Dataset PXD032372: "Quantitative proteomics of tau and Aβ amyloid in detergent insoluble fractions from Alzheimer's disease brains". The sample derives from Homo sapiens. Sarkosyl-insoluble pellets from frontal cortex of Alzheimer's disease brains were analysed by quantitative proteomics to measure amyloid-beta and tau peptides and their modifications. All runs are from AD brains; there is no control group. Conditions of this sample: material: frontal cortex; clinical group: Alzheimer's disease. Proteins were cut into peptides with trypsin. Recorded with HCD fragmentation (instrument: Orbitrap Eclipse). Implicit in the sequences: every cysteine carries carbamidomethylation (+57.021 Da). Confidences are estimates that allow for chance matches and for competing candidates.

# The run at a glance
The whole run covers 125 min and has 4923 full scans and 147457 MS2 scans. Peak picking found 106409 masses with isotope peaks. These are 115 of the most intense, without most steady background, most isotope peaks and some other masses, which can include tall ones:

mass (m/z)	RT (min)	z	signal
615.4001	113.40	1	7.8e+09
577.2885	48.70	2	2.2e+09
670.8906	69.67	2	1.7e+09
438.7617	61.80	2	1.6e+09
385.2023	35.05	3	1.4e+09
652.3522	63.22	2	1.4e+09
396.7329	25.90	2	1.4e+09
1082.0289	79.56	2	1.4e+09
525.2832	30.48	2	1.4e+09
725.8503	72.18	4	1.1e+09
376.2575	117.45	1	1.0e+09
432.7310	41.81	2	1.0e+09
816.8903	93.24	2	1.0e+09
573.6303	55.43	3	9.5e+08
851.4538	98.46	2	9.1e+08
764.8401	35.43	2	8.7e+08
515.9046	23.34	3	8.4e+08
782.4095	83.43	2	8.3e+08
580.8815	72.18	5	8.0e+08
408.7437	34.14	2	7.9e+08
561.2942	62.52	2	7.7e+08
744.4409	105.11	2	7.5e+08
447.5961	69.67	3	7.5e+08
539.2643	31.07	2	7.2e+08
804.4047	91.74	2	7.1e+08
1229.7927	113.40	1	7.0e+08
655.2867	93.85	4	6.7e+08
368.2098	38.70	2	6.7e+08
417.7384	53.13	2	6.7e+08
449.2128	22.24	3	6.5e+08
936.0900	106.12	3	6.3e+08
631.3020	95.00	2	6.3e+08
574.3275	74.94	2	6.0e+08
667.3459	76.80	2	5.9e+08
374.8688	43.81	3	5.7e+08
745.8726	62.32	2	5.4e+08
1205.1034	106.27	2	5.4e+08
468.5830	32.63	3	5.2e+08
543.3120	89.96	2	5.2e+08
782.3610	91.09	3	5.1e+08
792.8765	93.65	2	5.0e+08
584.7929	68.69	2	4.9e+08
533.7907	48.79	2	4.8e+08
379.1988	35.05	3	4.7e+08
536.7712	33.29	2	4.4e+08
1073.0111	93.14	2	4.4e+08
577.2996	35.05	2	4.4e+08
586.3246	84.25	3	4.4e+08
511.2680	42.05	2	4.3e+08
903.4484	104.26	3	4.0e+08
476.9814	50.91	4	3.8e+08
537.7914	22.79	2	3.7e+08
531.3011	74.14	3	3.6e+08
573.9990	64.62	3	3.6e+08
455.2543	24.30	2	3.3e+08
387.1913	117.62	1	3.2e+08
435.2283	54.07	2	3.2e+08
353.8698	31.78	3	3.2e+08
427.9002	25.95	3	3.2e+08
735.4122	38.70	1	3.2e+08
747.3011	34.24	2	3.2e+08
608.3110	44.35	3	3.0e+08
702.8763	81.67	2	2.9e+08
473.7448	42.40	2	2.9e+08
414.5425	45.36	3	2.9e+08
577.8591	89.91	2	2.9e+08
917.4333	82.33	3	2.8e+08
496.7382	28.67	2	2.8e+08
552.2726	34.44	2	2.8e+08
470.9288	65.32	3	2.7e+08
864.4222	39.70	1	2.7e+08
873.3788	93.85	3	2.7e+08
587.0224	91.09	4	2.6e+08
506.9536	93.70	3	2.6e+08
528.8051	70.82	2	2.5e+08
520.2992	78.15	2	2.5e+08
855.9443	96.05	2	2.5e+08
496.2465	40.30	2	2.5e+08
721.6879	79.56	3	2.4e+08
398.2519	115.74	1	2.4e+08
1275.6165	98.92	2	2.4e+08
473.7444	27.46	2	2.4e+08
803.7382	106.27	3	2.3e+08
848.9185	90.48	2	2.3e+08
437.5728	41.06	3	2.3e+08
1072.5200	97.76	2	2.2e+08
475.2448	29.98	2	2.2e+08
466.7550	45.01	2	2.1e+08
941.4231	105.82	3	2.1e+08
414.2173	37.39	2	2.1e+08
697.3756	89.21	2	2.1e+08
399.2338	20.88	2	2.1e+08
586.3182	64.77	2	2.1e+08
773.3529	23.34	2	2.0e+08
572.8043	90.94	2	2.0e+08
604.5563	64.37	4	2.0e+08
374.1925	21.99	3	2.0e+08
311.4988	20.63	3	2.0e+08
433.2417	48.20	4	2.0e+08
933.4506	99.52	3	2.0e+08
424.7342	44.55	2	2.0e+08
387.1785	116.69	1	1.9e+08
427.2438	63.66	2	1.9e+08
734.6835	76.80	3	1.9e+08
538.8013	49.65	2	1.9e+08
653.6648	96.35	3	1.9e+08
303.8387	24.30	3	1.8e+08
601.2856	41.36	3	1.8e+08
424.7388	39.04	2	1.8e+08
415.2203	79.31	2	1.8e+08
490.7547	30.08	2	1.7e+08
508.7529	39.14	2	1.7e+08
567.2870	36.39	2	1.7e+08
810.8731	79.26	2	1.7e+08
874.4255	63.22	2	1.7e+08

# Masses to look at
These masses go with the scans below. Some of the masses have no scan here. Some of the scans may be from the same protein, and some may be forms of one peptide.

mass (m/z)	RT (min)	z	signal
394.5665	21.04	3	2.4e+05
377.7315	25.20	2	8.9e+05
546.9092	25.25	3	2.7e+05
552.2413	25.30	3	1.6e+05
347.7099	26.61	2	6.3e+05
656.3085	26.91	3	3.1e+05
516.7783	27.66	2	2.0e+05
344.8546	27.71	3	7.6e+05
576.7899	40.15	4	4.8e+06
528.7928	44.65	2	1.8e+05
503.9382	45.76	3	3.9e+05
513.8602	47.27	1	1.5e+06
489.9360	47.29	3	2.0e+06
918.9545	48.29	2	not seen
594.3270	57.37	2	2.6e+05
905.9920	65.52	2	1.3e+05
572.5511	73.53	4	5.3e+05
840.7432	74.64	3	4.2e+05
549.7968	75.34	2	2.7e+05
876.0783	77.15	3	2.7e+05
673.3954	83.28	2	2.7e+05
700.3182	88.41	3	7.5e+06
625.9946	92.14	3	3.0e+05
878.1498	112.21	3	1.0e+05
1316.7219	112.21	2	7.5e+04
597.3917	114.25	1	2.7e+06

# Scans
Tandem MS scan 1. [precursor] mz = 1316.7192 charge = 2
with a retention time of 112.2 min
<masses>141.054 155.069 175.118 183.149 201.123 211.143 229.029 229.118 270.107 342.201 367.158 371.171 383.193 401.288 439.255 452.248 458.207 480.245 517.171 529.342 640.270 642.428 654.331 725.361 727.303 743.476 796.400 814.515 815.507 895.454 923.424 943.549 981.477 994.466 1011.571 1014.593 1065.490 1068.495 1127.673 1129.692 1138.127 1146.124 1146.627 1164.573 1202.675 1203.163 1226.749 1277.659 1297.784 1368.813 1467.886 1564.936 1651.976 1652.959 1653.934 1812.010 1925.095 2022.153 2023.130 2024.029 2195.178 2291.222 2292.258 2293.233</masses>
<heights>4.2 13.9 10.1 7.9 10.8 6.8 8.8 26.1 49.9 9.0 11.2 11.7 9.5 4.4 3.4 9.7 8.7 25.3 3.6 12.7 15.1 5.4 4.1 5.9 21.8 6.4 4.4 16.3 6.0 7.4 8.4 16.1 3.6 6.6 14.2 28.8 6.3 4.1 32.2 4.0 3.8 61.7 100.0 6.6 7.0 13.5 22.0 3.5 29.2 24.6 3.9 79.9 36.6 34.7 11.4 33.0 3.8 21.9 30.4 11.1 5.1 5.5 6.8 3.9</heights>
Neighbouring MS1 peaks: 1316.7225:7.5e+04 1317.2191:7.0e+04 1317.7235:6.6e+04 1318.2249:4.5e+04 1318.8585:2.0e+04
Call: DLLPGDPICSPVAAVLAEATIQLIR
Certainty: near certain, 99%
Assignments:
1146.627: y22 2+ isotope
1564.936: y15
1146.124: y22 2+
270.107: PGD internal
1651.976: y16
1812.010: y17
1127.673: y10
1297.784: y12
1014.593: y9
229.118: b2
480.245: PGDPI internal
1368.813: y13
1226.749: y11
2022.153: y19
814.515: y7
943.549: y8
640.270: PGDPIC internal
1011.571: y19 2+
529.342: y4
371.171: PIC internal
367.158: PGDP internal
201.123: a2
175.118: y1
383.193: LPGD internal
342.201: b3
458.207: PICS internal
183.149: LP-CO internal
1202.675: y23 2+
211.143: LP internal
743.476: y6
2291.222: y22
642.428: y5
401.288: y3
1068.495: b10
654.331: PICSPV internal
1467.886: y14
1925.095: y18
981.477: b9
439.255: b4

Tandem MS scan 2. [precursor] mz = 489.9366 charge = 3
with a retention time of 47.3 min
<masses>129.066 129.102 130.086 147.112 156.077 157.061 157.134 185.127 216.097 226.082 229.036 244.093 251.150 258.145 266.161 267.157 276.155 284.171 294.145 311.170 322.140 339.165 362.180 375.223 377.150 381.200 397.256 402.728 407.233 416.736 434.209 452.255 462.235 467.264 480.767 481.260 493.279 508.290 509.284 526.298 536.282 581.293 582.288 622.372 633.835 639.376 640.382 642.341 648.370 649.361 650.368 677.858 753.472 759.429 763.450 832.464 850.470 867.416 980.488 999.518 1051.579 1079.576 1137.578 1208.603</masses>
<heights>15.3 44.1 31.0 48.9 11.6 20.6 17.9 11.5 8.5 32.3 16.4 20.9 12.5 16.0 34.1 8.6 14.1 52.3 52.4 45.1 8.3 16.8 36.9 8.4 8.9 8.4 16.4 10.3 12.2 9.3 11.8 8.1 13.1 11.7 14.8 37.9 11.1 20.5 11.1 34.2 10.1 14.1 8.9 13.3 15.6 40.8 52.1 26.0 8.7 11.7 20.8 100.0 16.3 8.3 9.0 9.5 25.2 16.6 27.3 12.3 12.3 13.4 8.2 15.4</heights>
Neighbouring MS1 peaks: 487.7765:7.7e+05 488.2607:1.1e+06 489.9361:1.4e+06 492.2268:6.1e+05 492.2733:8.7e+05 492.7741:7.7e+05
Call: IAQRPGPMELVEK
Certainty: near certain, 99%
Assignments:
677.858: y12 2+
147.112: y1
129.102: y1-H2O
130.086: y1-NH3
980.488: b9
642.341: y11 2+
157.134: a2
258.145: y2-H2O
276.155: y2
999.518: y9
185.127: b2
375.223: y3

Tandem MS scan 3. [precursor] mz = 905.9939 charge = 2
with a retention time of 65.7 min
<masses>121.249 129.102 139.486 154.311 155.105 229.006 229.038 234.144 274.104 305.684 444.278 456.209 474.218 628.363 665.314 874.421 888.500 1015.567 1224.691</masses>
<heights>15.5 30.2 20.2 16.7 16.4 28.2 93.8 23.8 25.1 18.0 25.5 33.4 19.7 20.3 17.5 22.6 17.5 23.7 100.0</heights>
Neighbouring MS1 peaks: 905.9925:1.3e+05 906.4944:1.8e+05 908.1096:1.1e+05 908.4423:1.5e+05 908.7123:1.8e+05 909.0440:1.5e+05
Call: SGEISLPIKEEPSPISK
Certainty: very likely, 90%
Assignments:
1224.691: y11
456.209: b5-H2O
129.102: y1-H2O
444.278: y4
274.104: b3
234.144: y2
628.363: y6
474.218: b5

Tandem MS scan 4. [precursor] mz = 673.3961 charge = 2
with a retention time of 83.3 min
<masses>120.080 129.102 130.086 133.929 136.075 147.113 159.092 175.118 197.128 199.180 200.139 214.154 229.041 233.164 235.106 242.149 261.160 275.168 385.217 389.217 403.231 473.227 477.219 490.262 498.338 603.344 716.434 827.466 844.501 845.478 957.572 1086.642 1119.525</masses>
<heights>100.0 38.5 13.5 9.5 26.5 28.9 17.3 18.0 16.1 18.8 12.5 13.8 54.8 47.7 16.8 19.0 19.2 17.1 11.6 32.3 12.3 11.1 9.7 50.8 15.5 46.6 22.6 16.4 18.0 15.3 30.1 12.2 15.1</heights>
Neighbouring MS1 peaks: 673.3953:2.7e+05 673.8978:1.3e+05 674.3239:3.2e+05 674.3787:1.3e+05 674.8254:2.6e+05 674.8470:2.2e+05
Call: FLQLQILSQQK
Certainty: near certain, 99%
Assignments:
120.080: Imm-F
490.262: y4
233.164: a2
603.344: y5
129.102: y1-H2O
389.217: b3
957.572: y8
147.113: y1
716.434: y6
261.160: b2
242.149: LQ internal
844.501: y7
275.168: y2
827.466: y7-NH3
214.154: LQ-CO internal
130.086: y1-NH3
403.231: y3
385.217: y3-H2O
473.227: y4-NH3

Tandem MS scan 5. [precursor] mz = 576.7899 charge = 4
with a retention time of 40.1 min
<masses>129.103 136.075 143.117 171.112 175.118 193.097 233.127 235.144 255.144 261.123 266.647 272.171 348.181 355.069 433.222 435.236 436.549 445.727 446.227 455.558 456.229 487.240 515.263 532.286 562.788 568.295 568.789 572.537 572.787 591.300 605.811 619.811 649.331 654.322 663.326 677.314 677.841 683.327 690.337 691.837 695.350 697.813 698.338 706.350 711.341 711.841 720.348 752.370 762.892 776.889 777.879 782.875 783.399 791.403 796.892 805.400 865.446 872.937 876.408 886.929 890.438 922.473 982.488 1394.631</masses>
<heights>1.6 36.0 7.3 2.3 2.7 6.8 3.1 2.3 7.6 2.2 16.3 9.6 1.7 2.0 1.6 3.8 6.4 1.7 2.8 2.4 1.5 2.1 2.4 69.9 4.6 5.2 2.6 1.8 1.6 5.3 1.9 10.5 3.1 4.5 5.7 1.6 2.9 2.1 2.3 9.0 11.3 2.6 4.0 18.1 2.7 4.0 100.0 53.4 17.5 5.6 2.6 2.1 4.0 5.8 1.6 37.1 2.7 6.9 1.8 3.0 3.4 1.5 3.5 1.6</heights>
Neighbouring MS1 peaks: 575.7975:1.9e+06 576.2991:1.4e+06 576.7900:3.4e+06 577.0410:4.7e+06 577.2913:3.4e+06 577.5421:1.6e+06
Call: no peptide assigned

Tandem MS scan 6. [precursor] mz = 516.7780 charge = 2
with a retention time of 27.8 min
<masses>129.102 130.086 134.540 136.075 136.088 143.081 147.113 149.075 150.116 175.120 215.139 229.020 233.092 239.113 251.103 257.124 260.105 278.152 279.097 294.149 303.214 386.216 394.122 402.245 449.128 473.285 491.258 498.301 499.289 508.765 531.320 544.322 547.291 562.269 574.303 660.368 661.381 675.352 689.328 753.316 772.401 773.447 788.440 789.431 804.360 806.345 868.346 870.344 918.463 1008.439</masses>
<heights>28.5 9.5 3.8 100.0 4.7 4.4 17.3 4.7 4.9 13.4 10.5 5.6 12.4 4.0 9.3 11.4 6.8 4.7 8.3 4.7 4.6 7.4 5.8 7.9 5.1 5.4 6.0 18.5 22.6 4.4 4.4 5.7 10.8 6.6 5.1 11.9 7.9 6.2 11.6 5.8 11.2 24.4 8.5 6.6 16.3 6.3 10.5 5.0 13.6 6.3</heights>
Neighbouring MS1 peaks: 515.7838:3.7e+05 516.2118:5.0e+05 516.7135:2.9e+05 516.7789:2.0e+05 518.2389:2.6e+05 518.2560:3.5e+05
Call: MQLEVEKR
Certainty: very likely, 90%
Assignments:
773.447: y6
175.120: y1
660.368: y5
260.105: b2
303.214: y2
531.320: y4

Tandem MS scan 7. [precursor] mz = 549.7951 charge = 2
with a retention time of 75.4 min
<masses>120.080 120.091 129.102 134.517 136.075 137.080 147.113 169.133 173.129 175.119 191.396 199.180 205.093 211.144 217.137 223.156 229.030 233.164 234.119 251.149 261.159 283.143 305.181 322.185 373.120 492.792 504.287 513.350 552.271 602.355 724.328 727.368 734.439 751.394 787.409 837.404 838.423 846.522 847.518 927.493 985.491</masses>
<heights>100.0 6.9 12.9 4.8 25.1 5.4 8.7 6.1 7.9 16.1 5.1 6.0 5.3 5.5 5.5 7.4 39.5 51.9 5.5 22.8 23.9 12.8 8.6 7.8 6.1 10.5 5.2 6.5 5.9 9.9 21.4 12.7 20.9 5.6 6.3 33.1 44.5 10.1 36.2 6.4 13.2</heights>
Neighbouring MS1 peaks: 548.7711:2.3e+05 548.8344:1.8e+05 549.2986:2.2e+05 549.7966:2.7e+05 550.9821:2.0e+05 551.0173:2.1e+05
Call: LFSEGLFSAK
Certainty: very likely, 85%
Assignments:
120.080: Imm-F
233.164: a2
838.423: y8
261.159: b2
985.491: y9
129.102: y1-H2O
147.113: y1
305.181: y3
751.394: y7

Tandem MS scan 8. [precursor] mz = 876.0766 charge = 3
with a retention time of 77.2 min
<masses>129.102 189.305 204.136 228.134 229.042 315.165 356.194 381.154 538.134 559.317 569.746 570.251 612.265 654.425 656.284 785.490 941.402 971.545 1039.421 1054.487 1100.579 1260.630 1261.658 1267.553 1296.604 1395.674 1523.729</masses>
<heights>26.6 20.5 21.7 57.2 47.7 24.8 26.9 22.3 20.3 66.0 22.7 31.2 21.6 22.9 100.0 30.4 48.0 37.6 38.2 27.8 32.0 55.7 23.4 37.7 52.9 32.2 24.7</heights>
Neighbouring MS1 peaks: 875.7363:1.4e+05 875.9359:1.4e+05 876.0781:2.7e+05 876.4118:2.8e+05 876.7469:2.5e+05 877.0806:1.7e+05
Call: EHNFQPGDNVEVCEGELINLQGK
Certainty: near certain, 99%
Assignments:
656.284: b5
559.317: y5
228.134: IN internal
1260.630: y11
1039.421: b9
1267.553: b11
971.545: y9
1100.579: y10
570.251: b10 2+ isotope
785.490: y7
356.194: NLQ internal
129.102: y1-H2O
315.165: y3-NH3
569.746: b10 2+
381.154: b3
204.136: y2
612.265: PGDNVE internal

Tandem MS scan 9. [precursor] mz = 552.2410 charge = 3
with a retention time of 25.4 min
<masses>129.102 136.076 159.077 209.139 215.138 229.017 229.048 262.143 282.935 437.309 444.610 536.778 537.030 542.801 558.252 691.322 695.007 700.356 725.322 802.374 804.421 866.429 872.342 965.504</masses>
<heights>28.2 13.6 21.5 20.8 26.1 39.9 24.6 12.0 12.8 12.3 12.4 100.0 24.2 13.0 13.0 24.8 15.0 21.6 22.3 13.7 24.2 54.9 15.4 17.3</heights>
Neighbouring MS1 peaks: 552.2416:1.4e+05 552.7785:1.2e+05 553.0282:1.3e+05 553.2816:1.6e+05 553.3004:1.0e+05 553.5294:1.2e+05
Call: GEKNEPQM(+15.99)DSNYAR
Certainty: toss-up, 60%
Assignments:
725.322: y6
159.077: a2
872.342: y7
136.076: Imm-Y
558.252: b5

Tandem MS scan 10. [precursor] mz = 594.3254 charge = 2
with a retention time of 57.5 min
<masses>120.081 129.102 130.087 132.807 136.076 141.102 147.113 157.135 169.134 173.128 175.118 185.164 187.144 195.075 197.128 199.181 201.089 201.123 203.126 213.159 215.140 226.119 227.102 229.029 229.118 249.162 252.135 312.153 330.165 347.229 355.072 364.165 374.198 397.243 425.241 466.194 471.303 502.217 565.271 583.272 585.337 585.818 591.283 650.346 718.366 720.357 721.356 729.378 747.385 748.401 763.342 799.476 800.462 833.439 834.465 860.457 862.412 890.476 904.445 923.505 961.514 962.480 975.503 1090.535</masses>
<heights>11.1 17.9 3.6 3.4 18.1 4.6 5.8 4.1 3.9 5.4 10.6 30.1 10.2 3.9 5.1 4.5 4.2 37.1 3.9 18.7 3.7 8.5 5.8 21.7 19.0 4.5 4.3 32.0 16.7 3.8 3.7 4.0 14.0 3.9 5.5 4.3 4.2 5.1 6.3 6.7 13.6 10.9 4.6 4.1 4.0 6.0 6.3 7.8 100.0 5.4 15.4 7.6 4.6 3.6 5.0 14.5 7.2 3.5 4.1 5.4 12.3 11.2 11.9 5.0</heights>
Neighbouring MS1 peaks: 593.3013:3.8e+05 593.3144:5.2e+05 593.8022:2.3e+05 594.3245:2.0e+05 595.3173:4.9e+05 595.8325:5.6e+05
Call: LVLVGDVQCGK
Certainty: near certain, 99%
Assignments:
185.164: a2
213.159: b2
129.102: y1-H2O
763.342: y7
975.503: y9
585.818: parent-NH3 2+
862.412: y8
147.113: y1
364.165: y3
130.087: y1-NH3

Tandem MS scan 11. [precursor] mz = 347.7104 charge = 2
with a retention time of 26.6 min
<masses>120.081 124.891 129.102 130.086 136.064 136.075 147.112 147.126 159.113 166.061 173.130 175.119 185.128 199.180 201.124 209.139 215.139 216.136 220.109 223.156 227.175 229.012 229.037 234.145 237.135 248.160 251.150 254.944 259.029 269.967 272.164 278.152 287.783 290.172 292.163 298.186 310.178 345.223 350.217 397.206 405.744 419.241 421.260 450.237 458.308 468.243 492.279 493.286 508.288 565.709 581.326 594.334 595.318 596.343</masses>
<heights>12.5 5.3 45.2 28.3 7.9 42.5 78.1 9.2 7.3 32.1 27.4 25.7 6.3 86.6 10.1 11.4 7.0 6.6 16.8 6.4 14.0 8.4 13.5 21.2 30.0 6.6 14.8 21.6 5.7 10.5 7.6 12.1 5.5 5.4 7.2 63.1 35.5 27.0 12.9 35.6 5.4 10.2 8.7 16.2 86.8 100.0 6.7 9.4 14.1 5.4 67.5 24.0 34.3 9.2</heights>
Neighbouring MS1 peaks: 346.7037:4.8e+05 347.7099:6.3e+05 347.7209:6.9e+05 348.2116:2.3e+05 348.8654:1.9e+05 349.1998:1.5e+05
Call: no peptide assigned

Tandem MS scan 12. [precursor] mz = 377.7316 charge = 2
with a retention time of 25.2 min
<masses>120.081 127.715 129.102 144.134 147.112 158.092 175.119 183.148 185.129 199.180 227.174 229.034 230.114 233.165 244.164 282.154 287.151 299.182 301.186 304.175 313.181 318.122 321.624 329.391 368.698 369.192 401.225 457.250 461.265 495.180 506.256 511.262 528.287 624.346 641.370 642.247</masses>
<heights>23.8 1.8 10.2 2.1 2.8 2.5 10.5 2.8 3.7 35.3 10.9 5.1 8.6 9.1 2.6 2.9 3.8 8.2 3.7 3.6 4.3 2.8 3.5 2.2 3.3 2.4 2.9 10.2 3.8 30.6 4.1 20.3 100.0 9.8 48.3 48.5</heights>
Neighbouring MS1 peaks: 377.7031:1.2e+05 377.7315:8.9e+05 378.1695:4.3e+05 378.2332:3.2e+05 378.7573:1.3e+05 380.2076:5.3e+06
Call: LLAPQGR
Certainty: very likely, 90%
Assignments:
528.287: y5
641.370: y6
199.180: a2
511.262: y5-NH3
227.174: b2
175.119: y1
457.250: y4
624.346: y6-NH3
185.129: LA internal
158.092: y1-NH3

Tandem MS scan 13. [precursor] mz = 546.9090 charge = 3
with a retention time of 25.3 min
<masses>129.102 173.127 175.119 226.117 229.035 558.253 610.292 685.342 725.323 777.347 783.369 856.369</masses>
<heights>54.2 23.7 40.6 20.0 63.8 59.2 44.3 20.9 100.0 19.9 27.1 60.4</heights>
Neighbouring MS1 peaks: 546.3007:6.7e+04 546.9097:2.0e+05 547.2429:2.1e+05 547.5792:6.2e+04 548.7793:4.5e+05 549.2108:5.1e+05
Call: GEKNEPQMDSNYAR
Certainty: very likely, 90%
Assignments:
725.323: y6
856.369: y7
558.253: b5
610.292: y5
175.119: y1
783.369: b7

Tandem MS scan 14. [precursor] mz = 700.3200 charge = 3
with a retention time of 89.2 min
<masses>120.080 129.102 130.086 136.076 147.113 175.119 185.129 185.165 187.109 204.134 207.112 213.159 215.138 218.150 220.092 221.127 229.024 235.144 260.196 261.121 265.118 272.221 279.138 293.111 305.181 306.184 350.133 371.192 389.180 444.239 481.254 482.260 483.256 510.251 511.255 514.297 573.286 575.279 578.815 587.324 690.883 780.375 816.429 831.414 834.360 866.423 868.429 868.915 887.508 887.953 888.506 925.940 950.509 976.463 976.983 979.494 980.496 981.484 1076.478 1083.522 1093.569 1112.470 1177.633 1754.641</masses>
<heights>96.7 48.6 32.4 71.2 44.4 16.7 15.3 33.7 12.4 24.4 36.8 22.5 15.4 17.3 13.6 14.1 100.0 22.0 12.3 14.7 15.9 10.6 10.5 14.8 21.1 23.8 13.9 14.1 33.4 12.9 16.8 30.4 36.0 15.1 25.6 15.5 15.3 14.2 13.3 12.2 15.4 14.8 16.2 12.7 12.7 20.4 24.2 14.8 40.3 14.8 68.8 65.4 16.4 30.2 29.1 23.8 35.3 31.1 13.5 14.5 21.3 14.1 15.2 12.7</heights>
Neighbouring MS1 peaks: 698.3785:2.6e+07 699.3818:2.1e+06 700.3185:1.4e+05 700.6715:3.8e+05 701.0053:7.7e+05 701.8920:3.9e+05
Call: none found

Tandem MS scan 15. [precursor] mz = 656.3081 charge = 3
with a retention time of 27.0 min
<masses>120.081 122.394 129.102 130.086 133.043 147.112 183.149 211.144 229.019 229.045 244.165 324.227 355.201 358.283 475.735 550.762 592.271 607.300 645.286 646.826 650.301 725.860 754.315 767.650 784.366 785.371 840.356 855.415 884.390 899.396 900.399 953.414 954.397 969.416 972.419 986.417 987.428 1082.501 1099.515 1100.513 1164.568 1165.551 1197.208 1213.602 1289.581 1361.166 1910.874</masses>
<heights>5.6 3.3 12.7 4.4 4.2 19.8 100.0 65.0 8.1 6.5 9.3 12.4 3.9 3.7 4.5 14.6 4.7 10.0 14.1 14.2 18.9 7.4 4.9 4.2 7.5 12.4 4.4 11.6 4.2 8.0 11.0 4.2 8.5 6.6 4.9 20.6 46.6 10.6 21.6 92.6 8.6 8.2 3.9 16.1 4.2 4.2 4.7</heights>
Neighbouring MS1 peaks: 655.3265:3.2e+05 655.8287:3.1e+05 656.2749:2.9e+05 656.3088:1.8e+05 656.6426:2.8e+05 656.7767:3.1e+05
Call: unidentified

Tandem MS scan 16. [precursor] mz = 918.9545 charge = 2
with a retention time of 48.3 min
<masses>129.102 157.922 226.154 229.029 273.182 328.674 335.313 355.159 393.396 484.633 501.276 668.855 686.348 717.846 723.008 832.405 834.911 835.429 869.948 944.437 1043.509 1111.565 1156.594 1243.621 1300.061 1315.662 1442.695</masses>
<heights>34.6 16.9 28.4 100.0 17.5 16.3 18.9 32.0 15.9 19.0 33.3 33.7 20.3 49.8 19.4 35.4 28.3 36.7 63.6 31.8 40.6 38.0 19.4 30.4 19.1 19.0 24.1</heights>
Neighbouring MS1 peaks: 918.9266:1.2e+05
Call: PAPEQASLVEEGQPQTR
Certainty: near certain, 99%
Assignments:
1043.509: y9
501.276: y4
355.159: PEQ internal
944.437: y8
1243.621: y11
834.911: y15 2+
1442.695: y13
686.348: y6
1156.594: y10

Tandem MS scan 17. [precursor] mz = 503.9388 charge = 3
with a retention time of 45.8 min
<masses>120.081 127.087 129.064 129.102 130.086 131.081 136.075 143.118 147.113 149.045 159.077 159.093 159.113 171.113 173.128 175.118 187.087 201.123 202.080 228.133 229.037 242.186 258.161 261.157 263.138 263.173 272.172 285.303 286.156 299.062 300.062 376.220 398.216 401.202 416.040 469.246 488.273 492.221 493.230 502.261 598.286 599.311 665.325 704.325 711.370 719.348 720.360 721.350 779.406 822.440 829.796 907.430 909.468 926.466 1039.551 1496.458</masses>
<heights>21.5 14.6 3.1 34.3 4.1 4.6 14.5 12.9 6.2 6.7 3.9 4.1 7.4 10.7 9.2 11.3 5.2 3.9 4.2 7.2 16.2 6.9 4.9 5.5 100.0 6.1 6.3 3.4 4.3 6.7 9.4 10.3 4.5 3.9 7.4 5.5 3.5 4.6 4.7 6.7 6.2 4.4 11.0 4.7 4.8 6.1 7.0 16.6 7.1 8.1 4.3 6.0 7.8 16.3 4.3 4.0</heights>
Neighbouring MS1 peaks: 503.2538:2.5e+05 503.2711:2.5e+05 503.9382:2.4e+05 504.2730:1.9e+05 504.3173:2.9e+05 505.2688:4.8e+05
Call: VAVNSLSQLEAHNK
Certainty: near certain, 99%
Assignments:
129.102: y1-H2O
926.466: y8
143.118: a2
171.113: b2
242.186: a3
147.113: y1
598.286: y5
469.246: y4
261.157: y2
711.370: y6
131.081: y2 2+
398.216: y3
1039.551: y9
130.086: y1-NH3

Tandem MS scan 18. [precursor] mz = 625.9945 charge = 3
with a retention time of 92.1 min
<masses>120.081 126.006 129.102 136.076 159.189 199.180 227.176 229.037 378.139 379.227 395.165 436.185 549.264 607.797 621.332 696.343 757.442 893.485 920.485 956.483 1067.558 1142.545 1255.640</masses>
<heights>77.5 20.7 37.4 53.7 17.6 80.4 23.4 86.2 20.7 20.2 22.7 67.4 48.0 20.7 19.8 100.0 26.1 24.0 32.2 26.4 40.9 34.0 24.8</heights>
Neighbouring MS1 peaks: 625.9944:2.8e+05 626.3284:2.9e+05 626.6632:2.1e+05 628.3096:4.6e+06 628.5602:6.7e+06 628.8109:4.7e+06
Call: LLQEHLGEFIFLCEK
Certainty: near certain, 99%
Assignments:
696.343: y5
199.180: a2
120.081: Imm-F
436.185: y3
549.264: y4
1067.558: b9
129.102: y1-H2O
1142.545: y9
920.485: b8
956.483: y7
1255.640: y10
227.176: b2
395.165: QEH internal
621.332: b5

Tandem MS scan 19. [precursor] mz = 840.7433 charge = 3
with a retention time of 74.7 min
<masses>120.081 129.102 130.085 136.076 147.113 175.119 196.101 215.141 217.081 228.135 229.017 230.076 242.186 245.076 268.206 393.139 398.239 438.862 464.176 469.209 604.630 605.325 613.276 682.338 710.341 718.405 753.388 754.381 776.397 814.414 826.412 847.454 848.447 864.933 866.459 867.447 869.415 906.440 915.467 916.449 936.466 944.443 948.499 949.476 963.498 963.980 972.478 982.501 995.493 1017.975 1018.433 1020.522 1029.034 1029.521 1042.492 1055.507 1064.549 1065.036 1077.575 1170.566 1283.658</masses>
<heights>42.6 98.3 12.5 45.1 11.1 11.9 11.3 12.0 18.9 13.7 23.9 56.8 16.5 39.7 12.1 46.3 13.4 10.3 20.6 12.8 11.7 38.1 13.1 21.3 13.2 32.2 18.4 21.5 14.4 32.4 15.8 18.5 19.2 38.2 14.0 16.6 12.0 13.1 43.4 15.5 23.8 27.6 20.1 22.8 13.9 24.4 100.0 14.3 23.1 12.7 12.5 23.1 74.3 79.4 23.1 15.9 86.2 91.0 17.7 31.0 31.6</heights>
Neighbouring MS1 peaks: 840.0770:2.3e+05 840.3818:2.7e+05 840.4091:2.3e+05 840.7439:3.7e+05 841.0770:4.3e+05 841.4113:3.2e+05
Call: NN(+0.98)YALNTTATYAEPYRPIQYR
Certainty: toss-up, 45%
Close rivals: N(+0.98)NYALNTTATYAEPYRPIQYR (toss-up, 40%)
Assignments under the best match:
972.478: y16 2+
1064.549: y18 2+
1029.034: y17 2+
230.076: b2
393.139: b3
136.076: Imm-Y
915.467: y15 2+
864.933: y14 2+
814.414: y13 2+
963.980: y16-NH3 2+
1020.522: y17-NH3 2+
464.176: b4
963.498: y16-H2O 2+
906.440: y15-H2O 2+
175.119: y1

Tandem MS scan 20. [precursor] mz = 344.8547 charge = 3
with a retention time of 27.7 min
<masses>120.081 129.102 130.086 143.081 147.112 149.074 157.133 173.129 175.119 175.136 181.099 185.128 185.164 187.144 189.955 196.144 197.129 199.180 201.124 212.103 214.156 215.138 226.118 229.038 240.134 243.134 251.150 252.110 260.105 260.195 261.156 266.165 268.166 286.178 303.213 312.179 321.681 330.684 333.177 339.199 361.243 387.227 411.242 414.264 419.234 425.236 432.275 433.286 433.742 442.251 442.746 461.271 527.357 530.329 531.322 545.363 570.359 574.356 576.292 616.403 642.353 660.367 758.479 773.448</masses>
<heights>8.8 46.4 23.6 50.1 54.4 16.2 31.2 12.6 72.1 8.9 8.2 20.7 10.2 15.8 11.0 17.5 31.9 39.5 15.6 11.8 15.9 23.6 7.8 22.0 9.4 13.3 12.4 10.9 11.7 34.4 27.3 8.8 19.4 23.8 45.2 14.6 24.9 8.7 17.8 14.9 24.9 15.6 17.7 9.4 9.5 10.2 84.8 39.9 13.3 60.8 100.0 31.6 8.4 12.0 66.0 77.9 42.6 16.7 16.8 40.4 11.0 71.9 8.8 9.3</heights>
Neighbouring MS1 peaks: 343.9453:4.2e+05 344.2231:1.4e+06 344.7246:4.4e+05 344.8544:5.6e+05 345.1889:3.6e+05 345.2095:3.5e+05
The same neutral mass as scan 6, in a different charge state and at about the same time. The peaks in common include scan 6's b2, y1, y2, y4, y5 and y6.
Call: MQLEVEKR
Certainty: very likely, 95%
Assignments:
442.746: y7-NH3 2+
175.119: y1
660.367: y5
531.322: y4
442.251: y7-H2O 2+
303.213: y2
321.681: y5-H2O 2+
387.227: y6 2+
260.105: b2
642.353: y5-H2O
773.448: y6
266.165: y4 2+
330.684: y5 2+

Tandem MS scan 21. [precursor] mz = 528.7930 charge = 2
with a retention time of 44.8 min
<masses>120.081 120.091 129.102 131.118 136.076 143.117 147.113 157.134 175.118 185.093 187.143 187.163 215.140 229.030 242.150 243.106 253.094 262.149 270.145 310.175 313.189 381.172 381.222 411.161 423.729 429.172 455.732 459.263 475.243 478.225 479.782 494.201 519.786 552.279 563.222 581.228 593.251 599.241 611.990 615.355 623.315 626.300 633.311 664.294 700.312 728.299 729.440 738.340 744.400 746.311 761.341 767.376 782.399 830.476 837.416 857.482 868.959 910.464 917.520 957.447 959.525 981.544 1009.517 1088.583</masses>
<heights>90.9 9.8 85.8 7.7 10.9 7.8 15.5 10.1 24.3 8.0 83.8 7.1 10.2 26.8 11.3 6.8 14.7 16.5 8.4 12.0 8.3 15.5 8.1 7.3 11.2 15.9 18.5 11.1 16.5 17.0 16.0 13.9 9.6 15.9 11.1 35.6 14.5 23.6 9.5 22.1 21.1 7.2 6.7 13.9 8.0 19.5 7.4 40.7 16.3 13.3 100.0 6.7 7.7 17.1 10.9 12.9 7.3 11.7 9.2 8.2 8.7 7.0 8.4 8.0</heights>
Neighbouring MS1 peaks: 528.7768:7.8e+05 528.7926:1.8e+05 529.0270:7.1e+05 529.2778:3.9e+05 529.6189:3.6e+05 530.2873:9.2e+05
Call: QAIEGVGNLR
Certainty: likely, 75%
Assignments:
175.118: y1
615.355: y6
744.400: y7
857.482: y8
459.263: y4
519.786: parent-H2O 2+
313.189: b3

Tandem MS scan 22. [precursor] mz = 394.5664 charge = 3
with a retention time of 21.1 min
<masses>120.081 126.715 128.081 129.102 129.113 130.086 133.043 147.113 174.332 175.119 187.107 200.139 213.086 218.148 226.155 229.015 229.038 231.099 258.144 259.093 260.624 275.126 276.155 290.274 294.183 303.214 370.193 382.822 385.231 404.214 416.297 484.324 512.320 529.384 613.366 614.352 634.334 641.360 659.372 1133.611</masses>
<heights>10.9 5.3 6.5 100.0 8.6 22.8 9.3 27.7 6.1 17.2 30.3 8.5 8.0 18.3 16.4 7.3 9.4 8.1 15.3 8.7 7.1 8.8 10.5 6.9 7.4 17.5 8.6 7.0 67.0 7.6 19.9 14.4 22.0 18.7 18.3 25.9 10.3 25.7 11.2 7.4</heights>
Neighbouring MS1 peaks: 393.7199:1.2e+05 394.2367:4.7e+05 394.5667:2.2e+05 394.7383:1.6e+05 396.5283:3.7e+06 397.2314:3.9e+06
Call: unknown

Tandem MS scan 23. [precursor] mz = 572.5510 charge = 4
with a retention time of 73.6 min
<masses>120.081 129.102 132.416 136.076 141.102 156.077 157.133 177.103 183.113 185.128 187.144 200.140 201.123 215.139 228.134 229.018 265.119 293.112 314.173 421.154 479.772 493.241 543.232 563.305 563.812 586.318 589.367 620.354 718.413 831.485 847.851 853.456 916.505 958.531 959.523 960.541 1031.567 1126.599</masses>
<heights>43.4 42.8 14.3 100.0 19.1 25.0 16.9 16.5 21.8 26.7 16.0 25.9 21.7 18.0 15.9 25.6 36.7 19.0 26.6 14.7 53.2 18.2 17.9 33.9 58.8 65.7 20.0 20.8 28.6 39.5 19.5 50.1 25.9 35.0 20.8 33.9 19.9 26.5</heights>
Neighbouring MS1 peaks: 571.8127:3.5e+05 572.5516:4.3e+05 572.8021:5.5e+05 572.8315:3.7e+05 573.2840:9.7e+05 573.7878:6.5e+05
Call: QHYNYQTILPAPFKPLNDK
Certainty: very likely, 90%
Assignments:
136.076: Imm-Y
586.318: y5
563.812: y10 2+
479.772: y8 2+
120.081: Imm-F
129.102: y1-H2O
958.531: y8
718.413: y13-H2O 2+
620.354: y11 2+
543.232: b4
Probable second peptide in the scan: IAELESLTLR/2 at m/z 572.83, with b2 185.128, b3 314.173, y5 589.367, y7 831.485, y9 1031.567

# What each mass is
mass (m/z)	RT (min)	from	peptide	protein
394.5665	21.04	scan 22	not assigned	-
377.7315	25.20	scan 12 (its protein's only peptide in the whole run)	LLAPQGR	CCDC191 (rests on one peptide)
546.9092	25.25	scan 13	GEKNEPQMDSNYAR	MRTFB
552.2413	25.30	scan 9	GEKNEPQM(+15.99)DSNYAR (uncertain)	MRTFB, if the peptide is right
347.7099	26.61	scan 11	not assigned	-
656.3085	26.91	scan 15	not assigned	-
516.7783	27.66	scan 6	MQLEVEKR	MRTFB
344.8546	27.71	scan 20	MQLEVEKR	MRTFB
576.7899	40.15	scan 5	not assigned	-
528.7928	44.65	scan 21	QAIEGVGNLR (uncertain)	SUPT5H, if the peptide is right
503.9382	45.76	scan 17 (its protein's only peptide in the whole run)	VAVNSLSQLEAHNK	ZNF385A (rests on one peptide)
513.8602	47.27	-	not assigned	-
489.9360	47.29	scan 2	IAQRPGPMELVEK	MRTFB (or a close relative)
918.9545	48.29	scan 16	PAPEQASLVEEGQPQTR	PKP4
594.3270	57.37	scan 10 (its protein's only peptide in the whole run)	LVLVGDVQCGK	RND1 (rests on one peptide)
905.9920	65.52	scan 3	SGEISLPIKEEPSPISK	MRTFB
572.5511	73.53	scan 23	QHYNYQTILPAPFKPLNDK	MRTFB
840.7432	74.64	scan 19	NN(+0.98)YALNTTATYAEPYRPIQYR (site uncertain)	PKP4
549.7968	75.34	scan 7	LFSEGLFSAK	GAPVD1
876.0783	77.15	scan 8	EHNFQPGDNVEVCEGELINLQGK	SUPT5H
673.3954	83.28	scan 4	FLQLQILSQQK	MRTFB
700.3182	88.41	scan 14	not assigned	-
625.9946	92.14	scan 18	LLQEHLGEFIFLCEK	ZC3H7A
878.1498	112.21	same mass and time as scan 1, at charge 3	DLLPGDPICSPVAAVLAEATIQLIR	HERC1
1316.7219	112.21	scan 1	DLLPGDPICSPVAAVLAEATIQLIR	HERC1
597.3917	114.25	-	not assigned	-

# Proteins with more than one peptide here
- Scans 2, 3, 4, 6, 13, 20 and 23: 6 peptides of Myocardin-related transcription factor B (MRTFB, Q9ULH7). These scans cover residues 134-146, 304-317, 325-354, 589-596 and 909-925 of its 1088 residues. 1 of the peptides could also come from a close relative. Scan 9 may belong here too.
- Scans 16 and 19: 2 peptides of Plakophilin-4 (PKP4, Q99569). These scans cover residues 2-18 and 468-488 of its 1192 residues.